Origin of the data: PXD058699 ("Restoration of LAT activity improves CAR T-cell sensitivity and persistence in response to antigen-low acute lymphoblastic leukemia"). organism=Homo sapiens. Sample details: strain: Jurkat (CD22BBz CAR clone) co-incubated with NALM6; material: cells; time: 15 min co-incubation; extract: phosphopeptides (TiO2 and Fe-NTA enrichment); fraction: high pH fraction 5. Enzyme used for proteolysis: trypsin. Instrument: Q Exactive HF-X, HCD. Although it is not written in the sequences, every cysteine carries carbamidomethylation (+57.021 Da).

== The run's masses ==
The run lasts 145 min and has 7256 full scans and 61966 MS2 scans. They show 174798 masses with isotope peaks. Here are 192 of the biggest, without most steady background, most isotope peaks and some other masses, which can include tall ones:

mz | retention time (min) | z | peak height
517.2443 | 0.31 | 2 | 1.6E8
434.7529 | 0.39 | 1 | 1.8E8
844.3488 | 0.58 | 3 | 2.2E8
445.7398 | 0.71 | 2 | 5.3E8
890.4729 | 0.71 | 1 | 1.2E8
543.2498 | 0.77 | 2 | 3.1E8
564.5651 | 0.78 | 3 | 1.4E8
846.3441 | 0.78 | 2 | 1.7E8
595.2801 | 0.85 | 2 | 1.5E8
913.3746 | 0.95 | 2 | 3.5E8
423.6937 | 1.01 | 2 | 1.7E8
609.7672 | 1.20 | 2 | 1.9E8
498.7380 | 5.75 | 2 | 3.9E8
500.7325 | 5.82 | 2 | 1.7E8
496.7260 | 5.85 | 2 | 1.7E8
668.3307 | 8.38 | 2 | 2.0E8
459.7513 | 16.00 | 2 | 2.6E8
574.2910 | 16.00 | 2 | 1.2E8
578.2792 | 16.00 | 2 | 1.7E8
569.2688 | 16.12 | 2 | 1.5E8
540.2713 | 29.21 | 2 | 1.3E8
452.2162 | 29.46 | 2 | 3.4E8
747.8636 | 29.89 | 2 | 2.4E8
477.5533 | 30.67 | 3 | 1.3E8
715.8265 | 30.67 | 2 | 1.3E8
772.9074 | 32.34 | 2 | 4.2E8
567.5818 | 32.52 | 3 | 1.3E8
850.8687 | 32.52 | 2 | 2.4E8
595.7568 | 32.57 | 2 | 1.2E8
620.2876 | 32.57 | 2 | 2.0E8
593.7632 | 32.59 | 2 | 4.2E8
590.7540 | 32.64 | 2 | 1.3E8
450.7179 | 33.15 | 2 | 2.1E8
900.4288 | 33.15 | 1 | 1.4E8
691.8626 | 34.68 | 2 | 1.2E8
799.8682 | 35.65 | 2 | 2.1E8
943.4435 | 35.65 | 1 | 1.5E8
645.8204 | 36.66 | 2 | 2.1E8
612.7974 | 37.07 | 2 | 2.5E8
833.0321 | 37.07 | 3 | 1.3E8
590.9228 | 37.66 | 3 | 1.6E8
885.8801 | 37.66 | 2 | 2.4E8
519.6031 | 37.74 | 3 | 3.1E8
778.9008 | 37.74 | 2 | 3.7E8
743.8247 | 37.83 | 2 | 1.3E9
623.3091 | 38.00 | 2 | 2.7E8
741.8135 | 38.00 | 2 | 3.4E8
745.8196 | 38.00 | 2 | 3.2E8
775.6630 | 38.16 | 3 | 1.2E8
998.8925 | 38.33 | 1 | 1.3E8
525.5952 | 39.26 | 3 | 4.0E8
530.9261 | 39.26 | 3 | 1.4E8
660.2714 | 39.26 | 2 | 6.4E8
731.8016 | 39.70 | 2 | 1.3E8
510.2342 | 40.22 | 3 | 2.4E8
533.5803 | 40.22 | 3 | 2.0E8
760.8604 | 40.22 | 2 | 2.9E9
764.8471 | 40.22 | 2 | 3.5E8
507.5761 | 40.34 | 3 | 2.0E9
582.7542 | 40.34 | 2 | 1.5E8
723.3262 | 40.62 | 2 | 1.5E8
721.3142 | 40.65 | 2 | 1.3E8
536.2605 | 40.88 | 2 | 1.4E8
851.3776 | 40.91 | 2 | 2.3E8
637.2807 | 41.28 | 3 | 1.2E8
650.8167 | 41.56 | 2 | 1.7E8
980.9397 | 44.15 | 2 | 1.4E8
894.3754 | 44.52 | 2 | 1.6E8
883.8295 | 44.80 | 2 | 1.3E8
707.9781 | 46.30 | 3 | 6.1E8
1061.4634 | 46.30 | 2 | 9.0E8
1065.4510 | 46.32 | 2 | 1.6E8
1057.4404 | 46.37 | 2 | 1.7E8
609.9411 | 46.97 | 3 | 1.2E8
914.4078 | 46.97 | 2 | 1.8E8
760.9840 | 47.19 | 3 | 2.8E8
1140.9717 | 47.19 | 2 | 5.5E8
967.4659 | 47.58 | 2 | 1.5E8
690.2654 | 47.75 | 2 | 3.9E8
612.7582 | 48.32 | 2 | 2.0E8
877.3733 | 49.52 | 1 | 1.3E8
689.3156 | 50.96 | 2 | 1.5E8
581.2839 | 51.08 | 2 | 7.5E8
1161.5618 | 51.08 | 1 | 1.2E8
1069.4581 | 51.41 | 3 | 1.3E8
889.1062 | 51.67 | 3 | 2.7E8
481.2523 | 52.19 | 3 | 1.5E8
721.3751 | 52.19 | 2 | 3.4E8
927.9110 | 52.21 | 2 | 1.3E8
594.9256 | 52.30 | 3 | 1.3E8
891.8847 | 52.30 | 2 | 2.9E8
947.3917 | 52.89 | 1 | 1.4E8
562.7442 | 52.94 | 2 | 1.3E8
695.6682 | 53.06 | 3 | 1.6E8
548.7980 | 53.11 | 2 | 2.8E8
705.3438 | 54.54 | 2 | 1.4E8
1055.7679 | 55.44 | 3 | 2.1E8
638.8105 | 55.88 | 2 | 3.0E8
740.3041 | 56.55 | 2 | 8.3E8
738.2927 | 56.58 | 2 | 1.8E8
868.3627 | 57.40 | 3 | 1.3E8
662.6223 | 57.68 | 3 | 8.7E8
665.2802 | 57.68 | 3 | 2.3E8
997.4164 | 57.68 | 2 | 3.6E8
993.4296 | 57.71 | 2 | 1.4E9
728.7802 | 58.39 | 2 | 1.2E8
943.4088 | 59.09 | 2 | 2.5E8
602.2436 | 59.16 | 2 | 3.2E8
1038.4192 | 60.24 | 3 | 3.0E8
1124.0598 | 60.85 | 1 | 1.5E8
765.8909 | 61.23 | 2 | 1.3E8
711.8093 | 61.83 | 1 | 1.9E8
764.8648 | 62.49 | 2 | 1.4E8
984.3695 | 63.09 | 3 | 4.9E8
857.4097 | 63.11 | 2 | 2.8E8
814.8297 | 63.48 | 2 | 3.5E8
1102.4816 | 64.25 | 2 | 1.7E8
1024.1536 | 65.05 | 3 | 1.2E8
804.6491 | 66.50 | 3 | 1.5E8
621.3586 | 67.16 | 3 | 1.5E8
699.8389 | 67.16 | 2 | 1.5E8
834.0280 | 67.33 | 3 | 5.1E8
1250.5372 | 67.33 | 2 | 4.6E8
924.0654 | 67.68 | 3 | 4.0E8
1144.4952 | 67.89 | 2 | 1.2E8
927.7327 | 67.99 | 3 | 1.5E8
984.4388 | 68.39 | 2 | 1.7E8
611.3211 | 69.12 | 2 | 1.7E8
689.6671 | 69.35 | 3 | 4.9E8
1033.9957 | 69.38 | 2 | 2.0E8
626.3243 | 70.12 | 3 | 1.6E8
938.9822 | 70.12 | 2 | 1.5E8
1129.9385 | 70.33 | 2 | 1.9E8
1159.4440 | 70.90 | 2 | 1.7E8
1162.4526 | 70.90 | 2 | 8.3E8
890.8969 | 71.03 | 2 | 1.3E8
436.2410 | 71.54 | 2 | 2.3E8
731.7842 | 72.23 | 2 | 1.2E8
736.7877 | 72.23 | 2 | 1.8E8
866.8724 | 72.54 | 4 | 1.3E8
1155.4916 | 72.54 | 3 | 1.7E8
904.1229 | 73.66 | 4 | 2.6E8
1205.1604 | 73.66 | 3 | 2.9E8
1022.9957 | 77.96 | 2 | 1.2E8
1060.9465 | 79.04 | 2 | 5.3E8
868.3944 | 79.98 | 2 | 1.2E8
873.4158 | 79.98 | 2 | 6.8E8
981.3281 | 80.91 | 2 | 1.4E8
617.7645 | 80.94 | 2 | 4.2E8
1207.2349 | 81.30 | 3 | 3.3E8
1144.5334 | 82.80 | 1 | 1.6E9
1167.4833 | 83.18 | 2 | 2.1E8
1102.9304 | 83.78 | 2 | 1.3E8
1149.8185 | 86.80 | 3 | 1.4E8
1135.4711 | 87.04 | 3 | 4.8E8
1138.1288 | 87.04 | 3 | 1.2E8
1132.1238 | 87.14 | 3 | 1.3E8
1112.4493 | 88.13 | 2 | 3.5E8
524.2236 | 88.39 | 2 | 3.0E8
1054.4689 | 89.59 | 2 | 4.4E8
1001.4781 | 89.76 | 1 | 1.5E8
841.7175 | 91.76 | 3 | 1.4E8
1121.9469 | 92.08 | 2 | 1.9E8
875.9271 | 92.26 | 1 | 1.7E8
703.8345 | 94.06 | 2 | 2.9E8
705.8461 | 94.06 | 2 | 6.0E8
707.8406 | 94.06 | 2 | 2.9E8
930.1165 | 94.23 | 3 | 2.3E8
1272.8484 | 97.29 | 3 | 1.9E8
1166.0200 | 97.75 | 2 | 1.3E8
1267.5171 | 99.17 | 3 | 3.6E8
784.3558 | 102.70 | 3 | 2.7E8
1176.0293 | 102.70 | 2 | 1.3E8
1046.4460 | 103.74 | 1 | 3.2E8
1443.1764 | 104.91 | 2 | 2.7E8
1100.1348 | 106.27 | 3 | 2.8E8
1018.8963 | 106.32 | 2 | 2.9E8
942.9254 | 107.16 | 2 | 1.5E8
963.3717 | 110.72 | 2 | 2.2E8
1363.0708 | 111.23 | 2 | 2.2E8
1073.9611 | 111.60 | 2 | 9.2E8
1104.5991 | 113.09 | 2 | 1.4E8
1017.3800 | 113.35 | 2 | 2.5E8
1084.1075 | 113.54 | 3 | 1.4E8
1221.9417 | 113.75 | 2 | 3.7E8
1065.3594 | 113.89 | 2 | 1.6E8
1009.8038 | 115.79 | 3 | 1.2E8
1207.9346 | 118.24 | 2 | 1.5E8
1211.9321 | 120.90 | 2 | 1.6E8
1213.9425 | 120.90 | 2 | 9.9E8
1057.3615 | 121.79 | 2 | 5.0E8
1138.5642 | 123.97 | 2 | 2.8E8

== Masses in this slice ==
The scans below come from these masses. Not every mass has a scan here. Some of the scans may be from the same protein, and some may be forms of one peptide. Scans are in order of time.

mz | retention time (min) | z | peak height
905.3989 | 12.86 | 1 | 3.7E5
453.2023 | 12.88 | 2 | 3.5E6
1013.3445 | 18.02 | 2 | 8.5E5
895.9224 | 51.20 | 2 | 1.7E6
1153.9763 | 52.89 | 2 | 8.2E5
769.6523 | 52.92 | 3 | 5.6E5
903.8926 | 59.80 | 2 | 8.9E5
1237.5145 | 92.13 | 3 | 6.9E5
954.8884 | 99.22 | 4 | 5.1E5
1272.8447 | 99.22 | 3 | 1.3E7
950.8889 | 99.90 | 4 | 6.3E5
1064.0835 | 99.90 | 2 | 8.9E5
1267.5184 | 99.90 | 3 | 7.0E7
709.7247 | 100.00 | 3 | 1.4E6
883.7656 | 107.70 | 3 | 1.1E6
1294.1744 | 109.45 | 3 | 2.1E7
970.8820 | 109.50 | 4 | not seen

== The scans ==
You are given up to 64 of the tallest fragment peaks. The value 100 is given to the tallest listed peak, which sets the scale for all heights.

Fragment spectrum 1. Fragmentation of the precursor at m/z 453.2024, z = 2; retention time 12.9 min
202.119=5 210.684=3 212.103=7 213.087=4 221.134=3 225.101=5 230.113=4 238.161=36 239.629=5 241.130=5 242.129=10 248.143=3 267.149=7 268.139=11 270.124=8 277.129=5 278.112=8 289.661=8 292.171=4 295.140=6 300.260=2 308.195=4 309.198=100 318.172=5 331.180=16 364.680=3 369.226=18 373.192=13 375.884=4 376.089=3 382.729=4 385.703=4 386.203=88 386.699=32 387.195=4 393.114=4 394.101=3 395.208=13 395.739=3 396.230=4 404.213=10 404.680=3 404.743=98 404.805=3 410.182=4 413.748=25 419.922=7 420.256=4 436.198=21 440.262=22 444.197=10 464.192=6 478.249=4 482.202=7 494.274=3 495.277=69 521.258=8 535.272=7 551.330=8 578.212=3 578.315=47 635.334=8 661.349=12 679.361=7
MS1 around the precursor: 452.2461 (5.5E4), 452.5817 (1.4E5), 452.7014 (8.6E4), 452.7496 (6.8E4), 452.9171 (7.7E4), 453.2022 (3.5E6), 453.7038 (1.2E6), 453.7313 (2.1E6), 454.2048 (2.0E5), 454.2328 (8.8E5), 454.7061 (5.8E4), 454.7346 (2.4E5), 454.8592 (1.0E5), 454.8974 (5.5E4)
Peak assignments:
m/z 309.198: y3
m/z 495.277: y4
m/z 578.315: y5-H3PO4
m/z 238.161: y2
m/z 444.197: precursor-H2O++
m/z 404.213: precursor-H3PO4++
m/z 289.661: y5-H3PO4++
m/z 212.103: b2-H2O
m/z 679.361: y6-H3PO4
m/z 239.629: y4-NH3++
m/z 202.119: a2
m/z 393.114: b3-H2O
m/z 292.171: y3-NH3
m/z 478.249: y4-NH3
m/z 213.087: b2-NH3
m/z 230.113: b2
m/z 221.134: y2-NH3
m/z 248.143: y4++
m/z 394.101: b3-NH3
Assignment: QTT[+79.9663]WAGR[+6.0201] [confident, 98%]

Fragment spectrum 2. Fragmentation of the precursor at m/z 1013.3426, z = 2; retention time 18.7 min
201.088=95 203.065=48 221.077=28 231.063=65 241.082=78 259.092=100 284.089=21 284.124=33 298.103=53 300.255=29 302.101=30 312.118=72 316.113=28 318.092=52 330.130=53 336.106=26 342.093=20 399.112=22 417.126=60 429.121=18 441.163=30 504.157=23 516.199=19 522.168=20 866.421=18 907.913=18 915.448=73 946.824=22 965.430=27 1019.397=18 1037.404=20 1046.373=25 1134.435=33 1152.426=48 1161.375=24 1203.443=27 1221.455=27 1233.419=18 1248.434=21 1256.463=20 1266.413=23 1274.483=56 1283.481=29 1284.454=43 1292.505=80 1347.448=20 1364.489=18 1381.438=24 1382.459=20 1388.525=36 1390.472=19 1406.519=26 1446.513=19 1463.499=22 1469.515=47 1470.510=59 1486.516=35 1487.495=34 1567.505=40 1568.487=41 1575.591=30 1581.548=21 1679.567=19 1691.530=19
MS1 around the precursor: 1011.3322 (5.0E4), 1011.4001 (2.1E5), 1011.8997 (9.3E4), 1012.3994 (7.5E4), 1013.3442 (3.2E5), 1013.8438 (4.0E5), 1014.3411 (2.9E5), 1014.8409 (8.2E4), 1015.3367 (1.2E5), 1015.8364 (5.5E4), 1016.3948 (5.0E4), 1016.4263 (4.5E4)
Peak assignments:
m/z 259.092: internal EE
m/z 201.088: b2
m/z 1292.505: b12-H3PO4
m/z 241.082: internal EE-H2O
m/z 312.118: b3-H2O
m/z 231.063: internal DD
m/z 417.126: internal GEDD
m/z 1470.510: y14-H3PO4 isotope
m/z 298.103: internal EEG-H2O
m/z 330.130: b3
m/z 318.092: y3-H2O
m/z 1152.426: b10
m/z 203.065: y2-H2O
m/z 1469.515: y14-H3PO4
m/z 1567.505: y14
m/z 1486.516: b13-H2O
m/z 1487.495: b13-NH3
m/z 1134.435: b10-H2O
m/z 441.163: b4-H2O
m/z 1283.481: y12-H3PO4
m/z 316.113: internal EEG
m/z 221.077: y2
m/z 1221.455: b11-H3PO4
m/z 336.106: y3
m/z 1406.519: b13-H3PO4
m/z 1381.438: y12
m/z 1266.413: y11
m/z 504.157: y5-H2O
m/z 1248.434: y11-H2O
m/z 522.168: y5
m/z 1037.404: b9
m/z 516.199: b5
m/z 1390.472: b12
m/z 1019.397: b9-H2O
Assignment: EAEEGEDDR[+6.0201]DS[+79.9663]ANGEDDS [confident, 99%]

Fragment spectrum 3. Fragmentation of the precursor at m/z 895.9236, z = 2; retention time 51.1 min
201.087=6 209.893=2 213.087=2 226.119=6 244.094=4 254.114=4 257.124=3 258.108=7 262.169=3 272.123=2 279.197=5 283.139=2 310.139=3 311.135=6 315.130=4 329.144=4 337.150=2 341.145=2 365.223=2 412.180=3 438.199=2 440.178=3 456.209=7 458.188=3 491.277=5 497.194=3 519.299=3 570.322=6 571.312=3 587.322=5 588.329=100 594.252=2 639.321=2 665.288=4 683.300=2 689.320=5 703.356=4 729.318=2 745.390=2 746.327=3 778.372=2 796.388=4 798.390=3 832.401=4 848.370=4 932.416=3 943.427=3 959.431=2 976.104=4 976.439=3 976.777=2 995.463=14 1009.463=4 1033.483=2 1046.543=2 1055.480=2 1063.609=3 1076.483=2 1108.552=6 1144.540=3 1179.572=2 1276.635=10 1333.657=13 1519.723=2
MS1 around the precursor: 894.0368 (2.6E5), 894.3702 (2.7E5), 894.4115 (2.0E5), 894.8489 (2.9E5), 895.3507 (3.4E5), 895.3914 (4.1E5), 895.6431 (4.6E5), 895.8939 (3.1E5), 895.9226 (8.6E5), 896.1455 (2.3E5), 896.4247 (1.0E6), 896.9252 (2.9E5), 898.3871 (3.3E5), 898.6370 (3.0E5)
Peak assignments:
m/z 588.329: y5
m/z 995.463: y8
m/z 1333.657: y12
m/z 1276.635: y11
m/z 258.108: internal AGE
m/z 201.087: b2
m/z 226.119: internal GPA
m/z 570.322: y5-H2O
m/z 1108.552: y9
m/z 311.135: b4-H2O
m/z 491.277: y4
m/z 279.197: y2
m/z 665.288: b8-H2O
m/z 832.401: y7
m/z 703.356: y6
m/z 244.094: internal DQ
m/z 796.388: b9
m/z 254.114: b3-H2O
m/z 329.144: b4
m/z 315.130: internal AGEG
m/z 497.194: b6-H2O
m/z 310.139: internal DPP
m/z 262.169: y2-NH3
m/z 440.178: b5-H2O
m/z 458.188: b5
m/z 213.087: internal DP
m/z 778.372: b9-H2O
m/z 341.145: internal PDQ
m/z 594.252: b7-H2O
m/z 683.300: b8
m/z 1519.723: y14
m/z 438.199: internal PPDQ
m/z 272.123: b3
Assignment: EAAGEGPALYEDPPDQK[+4.0251] [confident, 99%]

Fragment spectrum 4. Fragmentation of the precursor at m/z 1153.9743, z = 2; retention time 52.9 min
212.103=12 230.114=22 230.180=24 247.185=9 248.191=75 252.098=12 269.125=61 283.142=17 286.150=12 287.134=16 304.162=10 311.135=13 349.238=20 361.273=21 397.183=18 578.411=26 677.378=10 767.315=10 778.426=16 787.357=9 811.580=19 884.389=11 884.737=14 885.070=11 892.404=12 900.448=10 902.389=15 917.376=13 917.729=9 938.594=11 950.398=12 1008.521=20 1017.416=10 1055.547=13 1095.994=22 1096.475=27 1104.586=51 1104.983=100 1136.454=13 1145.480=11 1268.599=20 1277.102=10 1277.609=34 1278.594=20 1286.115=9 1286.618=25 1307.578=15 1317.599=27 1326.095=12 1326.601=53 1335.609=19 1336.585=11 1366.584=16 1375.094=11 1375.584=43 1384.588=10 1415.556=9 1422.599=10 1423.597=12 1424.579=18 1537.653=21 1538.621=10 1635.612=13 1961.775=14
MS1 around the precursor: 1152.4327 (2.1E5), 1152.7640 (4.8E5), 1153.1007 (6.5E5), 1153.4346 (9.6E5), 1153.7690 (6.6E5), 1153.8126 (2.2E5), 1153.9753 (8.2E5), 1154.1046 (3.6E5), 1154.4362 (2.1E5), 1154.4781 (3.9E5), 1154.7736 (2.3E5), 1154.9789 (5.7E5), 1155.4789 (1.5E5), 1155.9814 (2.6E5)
Peak assignments:
m/z 1104.983: precursor-H3PO4++
m/z 248.191: y2
m/z 230.180: y2-H2O
m/z 361.273: y3
m/z 1537.653: y14-H3PO4
m/z 1008.521: y9
m/z 283.142: a2
m/z 778.426: y7
m/z 1307.578: y12-H3PO4
m/z 902.389: b7
m/z 1961.775: b17-H3PO4
m/z 311.135: b2
m/z 1635.612: y14
m/z 892.404: y16-H3PO4++
m/z 1423.597: y13-H3PO4 isotope
m/z 884.389: y15++
m/z 1145.480: precursor-NH3++
m/z 1017.416: b8
m/z 1422.599: y13-H3PO4
m/z 677.378: y6
m/z 787.357: b6
Assignment: YFDNK[+4.0251]DDDS[+79.9663]DTETSNDLPK[+4.0251] [confident, 98%]

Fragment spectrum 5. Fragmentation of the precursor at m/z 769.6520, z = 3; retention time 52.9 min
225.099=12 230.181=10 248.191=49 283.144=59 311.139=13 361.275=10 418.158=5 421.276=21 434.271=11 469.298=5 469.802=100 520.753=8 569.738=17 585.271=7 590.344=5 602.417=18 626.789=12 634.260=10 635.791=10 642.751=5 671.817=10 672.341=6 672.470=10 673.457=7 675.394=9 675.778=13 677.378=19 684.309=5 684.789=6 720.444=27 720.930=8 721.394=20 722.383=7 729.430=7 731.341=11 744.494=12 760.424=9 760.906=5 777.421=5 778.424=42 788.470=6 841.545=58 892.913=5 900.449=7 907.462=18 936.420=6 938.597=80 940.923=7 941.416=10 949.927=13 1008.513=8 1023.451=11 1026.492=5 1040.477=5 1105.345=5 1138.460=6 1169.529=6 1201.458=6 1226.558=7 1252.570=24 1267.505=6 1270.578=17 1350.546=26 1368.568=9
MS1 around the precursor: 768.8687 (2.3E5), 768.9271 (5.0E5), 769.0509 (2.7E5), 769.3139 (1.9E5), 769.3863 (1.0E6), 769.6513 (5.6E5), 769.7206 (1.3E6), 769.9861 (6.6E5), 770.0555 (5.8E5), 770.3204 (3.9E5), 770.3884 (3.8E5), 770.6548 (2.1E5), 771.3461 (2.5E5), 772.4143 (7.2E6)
The same neutral mass as scan 4, in a different charge state and at about the same time. Recurring here: that scan's b2, y2, y3, y6, y7 and y9.
Peak assignments:
m/z 283.144: a2
m/z 248.191: y2
m/z 778.424: y7
m/z 677.378: y6
m/z 907.462: y8
m/z 311.139: b2
m/z 949.927: y17-H3PO4++
m/z 1023.451: y18-H3PO4++
m/z 230.181: y2-H2O
m/z 361.275: y3
m/z 1008.513: y9
m/z 1201.458: b10-H3PO4
m/z 418.158: internal TSND
m/z 590.344: y5
Assignment: YFDNK[+4.0251]DDDS[+79.9663]DTETSNDLPK[+4.0251] [confident, 98%]

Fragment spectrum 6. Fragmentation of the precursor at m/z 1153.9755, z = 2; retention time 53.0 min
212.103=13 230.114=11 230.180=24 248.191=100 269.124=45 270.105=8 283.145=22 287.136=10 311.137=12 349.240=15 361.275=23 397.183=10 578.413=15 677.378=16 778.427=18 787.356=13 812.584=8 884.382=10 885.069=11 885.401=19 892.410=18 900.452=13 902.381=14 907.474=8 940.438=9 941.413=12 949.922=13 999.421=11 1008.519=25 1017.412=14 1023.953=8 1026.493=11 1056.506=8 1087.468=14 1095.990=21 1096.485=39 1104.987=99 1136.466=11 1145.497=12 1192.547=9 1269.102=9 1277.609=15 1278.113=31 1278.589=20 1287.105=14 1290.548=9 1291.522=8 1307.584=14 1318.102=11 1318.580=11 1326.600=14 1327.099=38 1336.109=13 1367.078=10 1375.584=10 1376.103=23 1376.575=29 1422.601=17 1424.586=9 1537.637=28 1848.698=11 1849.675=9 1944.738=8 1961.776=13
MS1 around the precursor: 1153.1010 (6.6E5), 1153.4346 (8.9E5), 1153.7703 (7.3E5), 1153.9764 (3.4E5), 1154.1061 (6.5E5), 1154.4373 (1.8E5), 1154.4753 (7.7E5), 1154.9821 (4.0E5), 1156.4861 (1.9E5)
Same neutral mass as scan 5, in a different charge state and at about the same time. Shared peaks include scan 5's b2, y2, y3, y6, y7, y8 and y9.
Peak assignments:
m/z 248.191: y2
m/z 1104.987: precursor-H3PO4++
m/z 1537.637: y14-H3PO4
m/z 1008.519: y9
m/z 230.180: y2-H2O
m/z 361.275: y3
m/z 283.145: a2
m/z 778.427: y7
m/z 892.410: y16-H3PO4++
m/z 677.378: y6
m/z 1017.412: b8
m/z 1307.584: y12-H3PO4
m/z 902.381: b7
m/z 787.356: b6
m/z 949.922: y17-H3PO4++
m/z 1961.776: b17-H3PO4
m/z 311.137: b2
m/z 1848.698: b16-H3PO4
m/z 884.382: y15++
m/z 1290.548: y11
m/z 907.474: y8
Assignment: YFDNK[+4.0251]DDDS[+79.9663]DTETSNDLPK[+4.0251] [confident, 98%]

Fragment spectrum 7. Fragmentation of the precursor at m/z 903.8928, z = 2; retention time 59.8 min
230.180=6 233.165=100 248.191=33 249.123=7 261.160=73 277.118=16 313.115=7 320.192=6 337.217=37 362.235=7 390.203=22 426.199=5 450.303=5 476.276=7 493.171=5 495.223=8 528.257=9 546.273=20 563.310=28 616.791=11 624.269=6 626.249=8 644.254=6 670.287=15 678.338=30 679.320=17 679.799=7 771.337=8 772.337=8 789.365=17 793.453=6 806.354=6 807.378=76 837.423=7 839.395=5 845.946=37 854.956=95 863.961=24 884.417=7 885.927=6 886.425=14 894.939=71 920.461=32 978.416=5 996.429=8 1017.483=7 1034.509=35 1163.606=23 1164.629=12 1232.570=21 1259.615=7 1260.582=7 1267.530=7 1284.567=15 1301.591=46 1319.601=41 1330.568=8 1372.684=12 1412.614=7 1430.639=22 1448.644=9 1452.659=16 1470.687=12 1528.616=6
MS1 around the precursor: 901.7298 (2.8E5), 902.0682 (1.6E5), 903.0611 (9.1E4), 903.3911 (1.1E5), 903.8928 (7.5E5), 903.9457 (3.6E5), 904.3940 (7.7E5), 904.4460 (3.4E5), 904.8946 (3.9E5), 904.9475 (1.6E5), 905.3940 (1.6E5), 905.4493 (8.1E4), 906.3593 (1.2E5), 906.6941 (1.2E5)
Peak assignments:
m/z 233.165: a2
m/z 807.378: y7
m/z 261.160: b2
m/z 1319.601: y12-H3PO4
m/z 1034.509: y9
m/z 248.191: y2
m/z 920.461: y8
m/z 678.338: y6
m/z 563.310: y5
m/z 390.203: b3
m/z 1232.570: y11-H3PO4
m/z 789.365: y7-H2O
m/z 277.118: internal FE
m/z 616.791: y11-H3PO4++
m/z 1448.644: y13-H3PO4
m/z 362.235: y3
m/z 476.276: y4
m/z 249.123: internal FE-CO
m/z 1017.483: y9-NH3
m/z 1528.616: y13-H2O
m/z 230.180: y2-H2O
Assignment: LFESS[+79.9663]ENIEDSNNPK[+4.0251] [confident, 99%]

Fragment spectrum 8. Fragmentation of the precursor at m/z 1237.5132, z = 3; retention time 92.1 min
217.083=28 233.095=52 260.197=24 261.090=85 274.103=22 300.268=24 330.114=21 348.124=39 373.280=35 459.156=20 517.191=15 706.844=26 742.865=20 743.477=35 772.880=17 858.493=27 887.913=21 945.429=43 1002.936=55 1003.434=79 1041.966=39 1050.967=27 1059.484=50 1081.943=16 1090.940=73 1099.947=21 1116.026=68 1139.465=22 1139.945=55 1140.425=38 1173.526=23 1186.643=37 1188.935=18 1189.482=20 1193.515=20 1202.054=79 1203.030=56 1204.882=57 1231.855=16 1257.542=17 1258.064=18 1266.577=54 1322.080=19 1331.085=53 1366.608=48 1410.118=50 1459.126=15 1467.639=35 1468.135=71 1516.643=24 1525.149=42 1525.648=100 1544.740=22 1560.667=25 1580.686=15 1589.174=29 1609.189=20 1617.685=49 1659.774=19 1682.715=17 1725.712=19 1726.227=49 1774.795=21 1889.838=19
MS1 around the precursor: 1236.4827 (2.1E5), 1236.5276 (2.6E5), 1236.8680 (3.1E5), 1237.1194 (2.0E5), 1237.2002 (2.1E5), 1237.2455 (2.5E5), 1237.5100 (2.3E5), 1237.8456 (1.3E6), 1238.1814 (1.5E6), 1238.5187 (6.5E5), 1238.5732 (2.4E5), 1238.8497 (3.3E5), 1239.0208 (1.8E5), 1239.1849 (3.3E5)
Peak assignments:
m/z 1525.648: y27++ isotope
m/z 261.090: b2
m/z 1202.054: y21++
m/z 1003.434: y17++ isotope
m/z 1468.135: y26++ isotope
m/z 1116.026: y19++
m/z 1002.936: y17++
m/z 1266.577: y22++
m/z 1331.085: y23++
m/z 233.095: a2
m/z 1410.118: y25++
m/z 1059.484: y18++
m/z 1726.227: y32++ isotope
m/z 1617.685: y30++
m/z 1366.608: y24++
m/z 945.429: y16++
m/z 1525.149: y27++
m/z 348.124: b3
m/z 1186.643: y10
m/z 1467.639: y26++
m/z 373.280: y3
m/z 743.477: y6
m/z 1589.174: y29++
m/z 217.083: internal ES
m/z 858.493: y7
m/z 1050.967: y18-NH3++
m/z 706.844: y12-H2O++
m/z 1560.667: y28++
m/z 1516.643: y27-NH3++
m/z 260.197: y2
m/z 1173.526: y20++
m/z 274.103: internal SEG
m/z 1544.740: y13
m/z 1774.795: y15
m/z 887.913: y15++
m/z 330.114: b3-H2O
m/z 1193.515: y21-NH3++
m/z 459.156: b4-H2O
m/z 1609.189: y30-NH3++
m/z 1725.712: y32++
m/z 1659.774: y14
m/z 1322.080: y23-H2O++
m/z 1889.838: y16
m/z 1258.064: y22-NH3++
m/z 772.880: y13++
m/z 1257.542: y22-H2O++
m/z 1231.855: precursor-NH3+++
m/z 1580.686: y29-NH3++
m/z 1459.126: y26-NH3++
Assignment: MESEGGADDSAEEGDLLDDDDNEDRGDDQLELIK [confident, 99%]

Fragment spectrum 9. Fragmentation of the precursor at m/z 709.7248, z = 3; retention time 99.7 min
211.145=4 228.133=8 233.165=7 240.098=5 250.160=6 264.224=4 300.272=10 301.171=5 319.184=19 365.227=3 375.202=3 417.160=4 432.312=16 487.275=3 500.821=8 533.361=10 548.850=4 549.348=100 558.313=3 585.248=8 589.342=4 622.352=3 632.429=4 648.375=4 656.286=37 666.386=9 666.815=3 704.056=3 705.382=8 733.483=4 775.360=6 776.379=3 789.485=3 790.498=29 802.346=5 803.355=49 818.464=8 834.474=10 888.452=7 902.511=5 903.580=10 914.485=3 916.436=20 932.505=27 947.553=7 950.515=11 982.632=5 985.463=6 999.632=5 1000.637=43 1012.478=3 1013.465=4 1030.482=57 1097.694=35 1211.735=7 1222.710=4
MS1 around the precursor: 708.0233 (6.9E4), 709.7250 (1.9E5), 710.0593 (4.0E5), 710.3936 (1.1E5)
Peak assignments:
m/z 549.348: y11++
m/z 1030.482: b9
m/z 803.355: b7
m/z 1000.637: y10
m/z 656.286: b6
m/z 1097.694: y11
m/z 790.498: y8
m/z 932.505: b9-H3PO4
m/z 916.436: b8
m/z 319.184: b3-H3PO4
m/z 432.312: y4
m/z 903.580: y9
m/z 533.361: y5
m/z 818.464: b8-H3PO4
m/z 705.382: b7-H3PO4
m/z 500.821: y10++
m/z 585.248: b5
m/z 228.133: internal IN
m/z 888.452: b17-NH3++
m/z 1211.735: y12
m/z 250.160: b2
m/z 775.360: a7
m/z 982.632: y10-H2O
m/z 417.160: b3
m/z 733.483: y7
m/z 632.429: y6
m/z 264.224: y2
m/z 1013.465: b9-NH3
m/z 211.145: internal PI
m/z 1012.478: b9-H2O
m/z 375.202: internal FIN
m/z 558.313: b6-H3PO4
m/z 487.275: b5-H3PO4
m/z 704.056: precursor-NH3+++
Assignment: R[+6.0201]SS[+79.9663]PAAFINPPIGTVTPALK[+4.0251] [probable, 90%]; R[+6.0201]S[+79.9663]SPAAFINPPIGTVTPALK[+4.0251] [unlikely, 5%]
The site of the modification is ambiguous.

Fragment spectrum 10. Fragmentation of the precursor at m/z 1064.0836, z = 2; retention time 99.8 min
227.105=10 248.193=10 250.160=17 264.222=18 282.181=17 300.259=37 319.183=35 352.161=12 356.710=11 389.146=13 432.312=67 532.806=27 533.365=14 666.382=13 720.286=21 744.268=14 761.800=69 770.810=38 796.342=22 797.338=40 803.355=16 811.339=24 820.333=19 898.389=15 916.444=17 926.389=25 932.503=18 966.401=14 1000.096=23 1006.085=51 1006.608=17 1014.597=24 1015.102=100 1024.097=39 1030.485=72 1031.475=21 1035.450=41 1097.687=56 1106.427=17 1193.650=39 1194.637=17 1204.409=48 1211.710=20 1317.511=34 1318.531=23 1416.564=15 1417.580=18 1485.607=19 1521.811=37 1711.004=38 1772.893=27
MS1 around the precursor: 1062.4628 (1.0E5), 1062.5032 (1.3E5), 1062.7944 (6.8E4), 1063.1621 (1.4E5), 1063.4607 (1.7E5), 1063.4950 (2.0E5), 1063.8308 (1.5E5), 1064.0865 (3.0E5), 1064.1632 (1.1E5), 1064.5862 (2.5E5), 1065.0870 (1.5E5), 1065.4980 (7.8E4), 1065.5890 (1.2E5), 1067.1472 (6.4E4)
Same neutral mass as scan 9, at another charge and at about the same time. The peaks in common include scan 9's b2, b7, b8, b9, y2, y4, y5 and y11.
Peak assignments:
m/z 1015.102: precursor-H3PO4++
m/z 1030.485: b9
m/z 432.312: y4
m/z 1097.687: y11
m/z 1711.004: y17
m/z 319.183: b3-H3PO4
m/z 932.503: b9-H3PO4
m/z 264.222: y2
m/z 250.160: b2
m/z 282.181: internal PAL
m/z 916.444: b8
m/z 803.355: b7
m/z 533.365: y5
Assignment: R[+6.0201]SS[+79.9663]PAAFINPPIGTVTPALK[+4.0251] [probable, 85%]; R[+6.0201]S[+79.9663]SPAAFINPPIGTVTPALK[+4.0251] [unlikely, 5%]
The site of the modification is ambiguous.

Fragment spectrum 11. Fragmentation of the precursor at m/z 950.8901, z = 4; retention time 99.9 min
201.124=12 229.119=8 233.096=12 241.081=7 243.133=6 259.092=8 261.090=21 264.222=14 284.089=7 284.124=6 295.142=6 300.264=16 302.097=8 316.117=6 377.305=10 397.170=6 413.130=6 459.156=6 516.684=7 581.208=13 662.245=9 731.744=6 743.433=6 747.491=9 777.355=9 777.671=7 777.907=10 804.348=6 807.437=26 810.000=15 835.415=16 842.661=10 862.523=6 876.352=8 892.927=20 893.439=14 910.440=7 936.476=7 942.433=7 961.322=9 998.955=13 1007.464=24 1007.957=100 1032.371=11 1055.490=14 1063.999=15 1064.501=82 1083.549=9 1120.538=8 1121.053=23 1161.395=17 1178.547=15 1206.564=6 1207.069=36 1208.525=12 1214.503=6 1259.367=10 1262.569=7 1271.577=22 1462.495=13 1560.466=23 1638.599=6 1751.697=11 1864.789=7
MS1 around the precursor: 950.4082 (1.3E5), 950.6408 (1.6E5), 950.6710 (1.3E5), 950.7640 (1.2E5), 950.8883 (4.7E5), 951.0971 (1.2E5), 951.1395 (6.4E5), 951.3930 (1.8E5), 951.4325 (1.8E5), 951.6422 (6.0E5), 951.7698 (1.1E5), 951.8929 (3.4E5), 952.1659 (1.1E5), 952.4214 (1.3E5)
Peak assignments:
m/z 1007.957: y17++
m/z 1064.501: y18++
m/z 1207.069: y21++
m/z 1560.466: b15
m/z 1121.053: y19++
m/z 1271.577: y22++
m/z 261.090: b2
m/z 892.927: y15++
m/z 1161.395: b12-H3PO4
m/z 835.415: y14++
m/z 1178.547: y20++
m/z 1055.490: y18-H2O++
m/z 264.222: y2
m/z 1462.495: b15-H3PO4
m/z 998.955: y17-H2O++
m/z 233.096: a2
m/z 201.124: internal DL-CO
m/z 1259.367: b12
m/z 777.907: y13++
m/z 377.305: y3
m/z 662.245: b7
m/z 961.322: b10-H3PO4
m/z 747.491: y6
m/z 229.119: internal DL
m/z 259.092: internal EE
m/z 302.097: internal ADD
m/z 241.081: internal EE-H2O
m/z 1262.569: y22-H2O++
m/z 459.156: b4-H2O
m/z 243.133: internal LE
m/z 862.523: y7
Assignment: MESEGGADDS[+79.9663]AEEGDLLDDDDNEDR[+6.0201]GDDQLELIK[+4.0251] [probable, 90%]; MES[+79.9663]EGGADDSAEEGDLLDDDDNEDR[+6.0201]GDDQLELIK[+4.0251] [unlikely, 5%]
The site of the modification is ambiguous.

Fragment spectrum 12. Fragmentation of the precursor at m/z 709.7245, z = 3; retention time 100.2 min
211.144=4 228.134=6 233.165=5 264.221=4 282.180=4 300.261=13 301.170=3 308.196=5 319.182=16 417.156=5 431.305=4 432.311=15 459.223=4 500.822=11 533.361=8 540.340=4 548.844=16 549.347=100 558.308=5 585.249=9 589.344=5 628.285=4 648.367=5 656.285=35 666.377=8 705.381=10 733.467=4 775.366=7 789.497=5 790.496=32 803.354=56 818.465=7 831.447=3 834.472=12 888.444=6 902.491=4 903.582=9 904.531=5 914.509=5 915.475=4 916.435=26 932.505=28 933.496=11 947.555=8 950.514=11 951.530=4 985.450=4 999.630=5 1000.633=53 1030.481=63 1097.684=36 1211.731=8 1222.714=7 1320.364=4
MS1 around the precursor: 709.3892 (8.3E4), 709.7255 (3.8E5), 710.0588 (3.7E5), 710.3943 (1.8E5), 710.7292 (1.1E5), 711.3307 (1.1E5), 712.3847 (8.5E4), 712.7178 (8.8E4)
The same precursor as scan 9 and at about the same time. Shared peaks include that scan's y7, y8, y9, y10, y10++, y11, y11++ and y12.
Peak assignments:
m/z 549.347: y11++
m/z 1030.481: b9
m/z 803.354: b7
m/z 1000.633: y10
m/z 1097.684: y11
m/z 656.285: b6
m/z 790.496: y8
m/z 932.505: b9-H3PO4
m/z 916.435: b8
m/z 319.182: b3-H3PO4
m/z 432.311: y4
m/z 500.822: y10++
m/z 705.381: b7-H3PO4
m/z 585.249: b5
m/z 903.582: y9
m/z 533.361: y5
m/z 1211.731: y12
m/z 818.465: b8-H3PO4
m/z 228.134: internal IN
m/z 888.444: b17-NH3++
m/z 308.196: internal PPI
m/z 417.156: b3
m/z 558.308: b6-H3PO4
m/z 282.180: internal PAL
m/z 733.467: y7
m/z 264.221: y2
m/z 540.340: y11-H2O++
m/z 211.144: internal PI
Assignment: R[+6.0201]SS[+79.9663]PAAFINPPIGTVTPALK[+4.0251] [likely, 75%]; R[+6.0201]S[+79.9663]SPAAFINPPIGTVTPALK[+4.0251] [unlikely, 20%]
The site of the modification is ambiguous.

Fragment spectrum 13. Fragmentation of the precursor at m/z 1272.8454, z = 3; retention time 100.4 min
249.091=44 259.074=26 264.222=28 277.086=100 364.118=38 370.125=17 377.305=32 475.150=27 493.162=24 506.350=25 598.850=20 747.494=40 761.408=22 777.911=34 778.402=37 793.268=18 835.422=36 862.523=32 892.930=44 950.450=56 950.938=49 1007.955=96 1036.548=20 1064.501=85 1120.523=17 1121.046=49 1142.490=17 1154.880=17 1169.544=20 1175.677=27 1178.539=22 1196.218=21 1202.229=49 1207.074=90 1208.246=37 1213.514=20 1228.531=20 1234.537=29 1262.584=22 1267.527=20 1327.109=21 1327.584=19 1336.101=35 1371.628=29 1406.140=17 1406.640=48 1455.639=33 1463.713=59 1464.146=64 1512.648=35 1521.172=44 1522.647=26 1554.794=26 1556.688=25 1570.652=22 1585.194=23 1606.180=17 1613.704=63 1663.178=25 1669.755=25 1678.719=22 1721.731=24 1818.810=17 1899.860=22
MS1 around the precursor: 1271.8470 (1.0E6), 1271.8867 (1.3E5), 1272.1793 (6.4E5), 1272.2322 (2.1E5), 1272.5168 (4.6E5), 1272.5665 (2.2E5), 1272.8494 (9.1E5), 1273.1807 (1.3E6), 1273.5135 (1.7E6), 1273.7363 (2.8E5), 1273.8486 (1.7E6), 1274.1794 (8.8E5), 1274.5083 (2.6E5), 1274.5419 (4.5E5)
Relative to scan 11, this peptide measures about 15.98 Da heavier. Shared peaks include scan 11's y13++, y14++, y15++, y17++, y18++, y19++, y20++ and y21++.
Peak assignments:
m/z 277.086: b2
m/z 1007.955: y17++
m/z 1207.074: y21++
m/z 1064.501: y18++
m/z 1613.704: y30-H3PO4++
m/z 950.450: y16++
m/z 1121.046: y19++
m/z 1406.640: y25-H3PO4++ isotope
m/z 1521.172: y27-H3PO4++
m/z 892.930: y15++
m/z 249.091: a2
m/z 747.494: y6
m/z 364.118: b3
m/z 835.422: y14++
m/z 1512.648: y26++
m/z 1336.101: y23++
m/z 777.911: y13++
m/z 377.305: y3
m/z 862.523: y7
m/z 1371.628: y24++
m/z 264.222: y2
m/z 475.150: b4-H2O
m/z 259.074: b2-H2O
m/z 1554.794: y13
m/z 1556.688: y28-H3PO4++
m/z 506.350: y4
m/z 1721.731: y32-H3PO4++
m/z 493.162: b4
m/z 1585.194: y29-H3PO4++
m/z 1899.860: y16
m/z 1178.539: y20++
m/z 1262.584: y22-H2O++
m/z 1327.109: y23-H2O++
m/z 1169.544: y20-H2O++
m/z 598.850: y10++
m/z 1327.584: y23-NH3++
m/z 793.268: b8
m/z 1406.140: y25-H3PO4++
Assignment: M[+15.9949]ESEGGADDS[+79.9663]AEEGDLLDDDDNEDR[+6.0201]GDDQLELIK[+4.0251] [confident, 99%]

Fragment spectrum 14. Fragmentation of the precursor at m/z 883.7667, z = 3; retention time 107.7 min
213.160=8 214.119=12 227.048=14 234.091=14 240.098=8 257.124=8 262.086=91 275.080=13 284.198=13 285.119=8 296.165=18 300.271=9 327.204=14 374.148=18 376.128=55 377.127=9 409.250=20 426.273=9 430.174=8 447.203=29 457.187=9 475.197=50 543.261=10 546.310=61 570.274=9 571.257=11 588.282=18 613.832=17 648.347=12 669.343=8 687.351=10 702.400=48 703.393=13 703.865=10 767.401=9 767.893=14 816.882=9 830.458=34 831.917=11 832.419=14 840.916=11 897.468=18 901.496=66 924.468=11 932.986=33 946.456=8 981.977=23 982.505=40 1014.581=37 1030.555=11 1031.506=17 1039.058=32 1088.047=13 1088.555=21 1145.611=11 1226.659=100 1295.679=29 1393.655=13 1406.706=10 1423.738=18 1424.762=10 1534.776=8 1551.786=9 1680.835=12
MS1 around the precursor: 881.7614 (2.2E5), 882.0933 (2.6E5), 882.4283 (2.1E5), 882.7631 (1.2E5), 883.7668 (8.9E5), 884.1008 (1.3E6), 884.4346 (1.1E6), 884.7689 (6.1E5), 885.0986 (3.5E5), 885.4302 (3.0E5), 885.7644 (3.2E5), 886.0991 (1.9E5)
Peak assignments:
m/z 1226.659: y11
m/z 262.086: b2
m/z 901.496: y8
m/z 546.310: y4
m/z 376.128: b3
m/z 475.197: b4
m/z 702.400: y6
m/z 982.505: b9-H2O
m/z 1014.581: y9
m/z 830.458: y7
m/z 932.986: y17-H3PO4++
m/z 1039.058: y19-H3PO4++
m/z 447.203: a4
m/z 1295.679: y12-H3PO4
m/z 981.977: y17++
m/z 1088.555: y19++ isotope
m/z 409.250: y3
m/z 296.165: y2
m/z 374.148: internal CNV
m/z 897.468: y16-H3PO4++
m/z 1423.738: y13-H3PO4
m/z 588.282: b5
m/z 613.832: y11++
m/z 1031.506: y18++
m/z 327.204: internal NVL
m/z 234.091: a2
m/z 1088.047: y19++
m/z 1393.655: y12
m/z 275.080: internal CN
m/z 284.198: internal LVA
m/z 214.119: internal NV
m/z 648.347: y12-H3PO4++
m/z 1680.835: y15-H3PO4
m/z 571.257: b5-NH3
m/z 1145.611: y21-H3PO4++
m/z 840.916: y15-H3PO4++
m/z 687.351: b6
m/z 570.274: b5-H2O
m/z 457.187: b4-H2O
m/z 1551.786: y14-H3PO4
m/z 816.882: y14-NH3++
m/z 426.273: internal NVLV
m/z 213.160: internal VL
m/z 257.124: internal QQ
m/z 946.456: y16++
m/z 669.343: b6-H2O
Assignment: TCNVLVALEQQS[+79.9663]PDIAQGVHLDR[+6.0201] [confident, 99%]

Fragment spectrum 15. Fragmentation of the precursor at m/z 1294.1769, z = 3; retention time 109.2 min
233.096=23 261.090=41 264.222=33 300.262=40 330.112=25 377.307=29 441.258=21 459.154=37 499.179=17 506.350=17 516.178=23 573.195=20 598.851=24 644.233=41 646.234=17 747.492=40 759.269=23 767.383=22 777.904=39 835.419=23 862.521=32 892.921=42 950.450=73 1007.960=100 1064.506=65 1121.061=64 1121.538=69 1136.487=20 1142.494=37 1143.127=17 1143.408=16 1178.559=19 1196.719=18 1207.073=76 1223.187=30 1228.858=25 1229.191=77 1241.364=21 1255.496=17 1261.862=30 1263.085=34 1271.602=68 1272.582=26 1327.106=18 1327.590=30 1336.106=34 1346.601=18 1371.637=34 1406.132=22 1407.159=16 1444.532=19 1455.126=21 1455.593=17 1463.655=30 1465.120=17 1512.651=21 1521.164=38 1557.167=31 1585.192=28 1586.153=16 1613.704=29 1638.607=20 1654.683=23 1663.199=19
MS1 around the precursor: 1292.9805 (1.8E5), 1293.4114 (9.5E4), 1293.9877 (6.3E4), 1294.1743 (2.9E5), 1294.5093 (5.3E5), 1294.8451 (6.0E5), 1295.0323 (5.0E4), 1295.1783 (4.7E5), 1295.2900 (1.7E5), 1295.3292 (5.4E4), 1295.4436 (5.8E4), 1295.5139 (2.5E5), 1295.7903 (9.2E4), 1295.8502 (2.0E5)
Against scan 11, the neutral mass is about 79.98 Da heavier. Recurring here: that scan's y14++, y15++, y17++, y18++, y19++, y20++, y21++ and y22++.
Peak assignments:
m/z 1007.960: y17++
m/z 1207.073: y21++
m/z 950.450: y16++
m/z 1271.602: y22++
m/z 1064.506: y18++
m/z 1121.061: y19++
m/z 892.921: y15++
m/z 644.233: b7-H3PO4
m/z 261.090: b2
m/z 747.492: y6
m/z 777.904: y13++
m/z 1521.164: y27-H3PO4++
m/z 459.154: b4-H3PO4
m/z 1336.106: y23++
m/z 1263.085: y22-NH3++
m/z 1371.637: y24++
m/z 264.222: y2
m/z 862.521: y7
m/z 1327.590: y23-NH3++
m/z 1463.655: y26-H3PO4++
m/z 1613.704: y30-H3PO4++
m/z 377.307: y3
m/z 1585.192: y29-H3PO4++
m/z 330.112: b3-H3PO4
m/z 598.851: y10++
m/z 835.419: y14++
m/z 516.178: b5-H3PO4
m/z 759.269: b8-H3PO4
m/z 233.096: a2
m/z 1406.132: y25-H3PO4++
m/z 1241.364: b12-H3PO4
m/z 1455.126: y25++
m/z 1512.651: y26++
m/z 573.195: b6-H3PO4
m/z 1178.559: y20++
m/z 1327.106: y23-H2O++
m/z 506.350: y4
Assignment: MES[+79.9663]EGGADDS[+79.9663]AEEGDLLDDDDNEDR[+6.0201]GDDQLELIK[+4.0251] [confident, 99%]

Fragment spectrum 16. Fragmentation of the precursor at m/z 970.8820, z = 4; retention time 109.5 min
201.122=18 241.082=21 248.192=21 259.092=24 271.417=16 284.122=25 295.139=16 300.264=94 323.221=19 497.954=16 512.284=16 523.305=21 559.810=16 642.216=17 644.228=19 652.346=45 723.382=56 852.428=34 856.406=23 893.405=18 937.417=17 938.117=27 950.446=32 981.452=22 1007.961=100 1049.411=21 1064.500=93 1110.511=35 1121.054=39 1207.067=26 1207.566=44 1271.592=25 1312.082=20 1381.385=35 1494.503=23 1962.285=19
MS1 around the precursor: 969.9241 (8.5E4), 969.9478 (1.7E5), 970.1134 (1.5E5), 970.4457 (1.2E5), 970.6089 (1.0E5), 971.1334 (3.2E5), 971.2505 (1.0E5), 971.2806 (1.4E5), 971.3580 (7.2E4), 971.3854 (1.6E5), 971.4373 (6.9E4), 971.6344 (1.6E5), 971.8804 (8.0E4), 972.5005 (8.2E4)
The same neutral mass as scan 15, in a different charge state and at about the same time. Recurring here: scan 15's y16++, y17++, y18++, y19++, y21++ and y22++.
Peak assignments:
m/z 1007.961: y17++
m/z 1064.500: y18++
m/z 1207.566: y21++ isotope
m/z 1121.054: y19++
m/z 950.446: y16++
m/z 938.117: y33++++
m/z 1207.067: y21++
m/z 1271.592: y22++
m/z 644.228: b7-H3PO4
Assignment: MES[+79.9663]EGGADDS[+79.9663]AEEGDLLDDDDNEDR[+6.0201]GDDQLELIK[+4.0251] [possible, 60%]

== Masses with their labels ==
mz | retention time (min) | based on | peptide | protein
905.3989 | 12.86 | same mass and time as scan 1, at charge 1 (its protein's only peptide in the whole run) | QTT[+79.9663]WAGR[+6.0201] | DENND4B (rests on one peptide)
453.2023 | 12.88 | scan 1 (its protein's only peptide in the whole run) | QTT[+79.9663]WAGR[+6.0201] | DENND4B (rests on one peptide)
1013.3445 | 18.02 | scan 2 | EAEEGEDDR[+6.0201]DS[+79.9663]ANGEDDS | HNRNPC
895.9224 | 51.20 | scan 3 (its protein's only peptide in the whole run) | EAAGEGPALYEDPPDQK[+4.0251] | APEX1 (rests on one peptide)
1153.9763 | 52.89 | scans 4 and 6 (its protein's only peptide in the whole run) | YFDNK[+4.0251]DDDS[+79.9663]DTETSNDLPK[+4.0251] | ZNF639 (rests on one peptide)
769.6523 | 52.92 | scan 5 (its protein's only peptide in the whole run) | YFDNK[+4.0251]DDDS[+79.9663]DTETSNDLPK[+4.0251] | ZNF639 (rests on one peptide)
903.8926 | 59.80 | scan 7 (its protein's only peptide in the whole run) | LFESS[+79.9663]ENIEDSNNPK[+4.0251] | EVI2B (rests on one peptide)
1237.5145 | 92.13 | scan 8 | MESEGGADDSAEEGDLLDDDDNEDRGDDQLELIK | HNRNPC
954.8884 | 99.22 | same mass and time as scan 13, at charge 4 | M[+15.9949]ESEGGADDS[+79.9663]AEEGDLLDDDDNEDR[+6.0201]GDDQLELIK[+4.0251] | HNRNPC
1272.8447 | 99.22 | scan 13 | M[+15.9949]ESEGGADDS[+79.9663]AEEGDLLDDDDNEDR[+6.0201]GDDQLELIK[+4.0251] | HNRNPC
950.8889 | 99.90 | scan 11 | MESEGGADDS[+79.9663]AEEGDLLDDDDNEDR[+6.0201]GDDQLELIK[+4.0251] (site uncertain) | HNRNPC
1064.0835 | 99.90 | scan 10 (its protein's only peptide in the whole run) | R[+6.0201]SS[+79.9663]PAAFINPPIGTVTPALK[+4.0251] (site uncertain) | POLDIP3 (rests on one peptide)
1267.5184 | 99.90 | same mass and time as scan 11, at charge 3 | MESEGGADDS[+79.9663]AEEGDLLDDDDNEDR[+6.0201]GDDQLELIK[+4.0251] (site uncertain) | HNRNPC
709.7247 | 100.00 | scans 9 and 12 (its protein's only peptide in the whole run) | R[+6.0201]SS[+79.9663]PAAFINPPIGTVTPALK[+4.0251] (site uncertain) | POLDIP3 (rests on one peptide)
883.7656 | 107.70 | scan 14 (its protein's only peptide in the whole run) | TCNVLVALEQQS[+79.9663]PDIAQGVHLDR[+6.0201] | MAT2A (rests on one peptide)
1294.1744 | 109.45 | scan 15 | MES[+79.9663]EGGADDS[+79.9663]AEEGDLLDDDDNEDR[+6.0201]GDDQLELIK[+4.0251] | HNRNPC
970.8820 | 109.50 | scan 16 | MES[+79.9663]EGGADDS[+79.9663]AEEGDLLDDDDNEDR[+6.0201]GDDQLELIK[+4.0251] (uncertain) | HNRNPC, if the peptide is right

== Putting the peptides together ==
- Scans 2, 8, 11, 13 and 15: 2 peptides of Heterogeneous nuclear ribonucleoproteins C1/C2 (HNRNPC, P07910). These scans cover residues 251-284 and 289-306 of its 306 residues. Scan 16 may belong here too.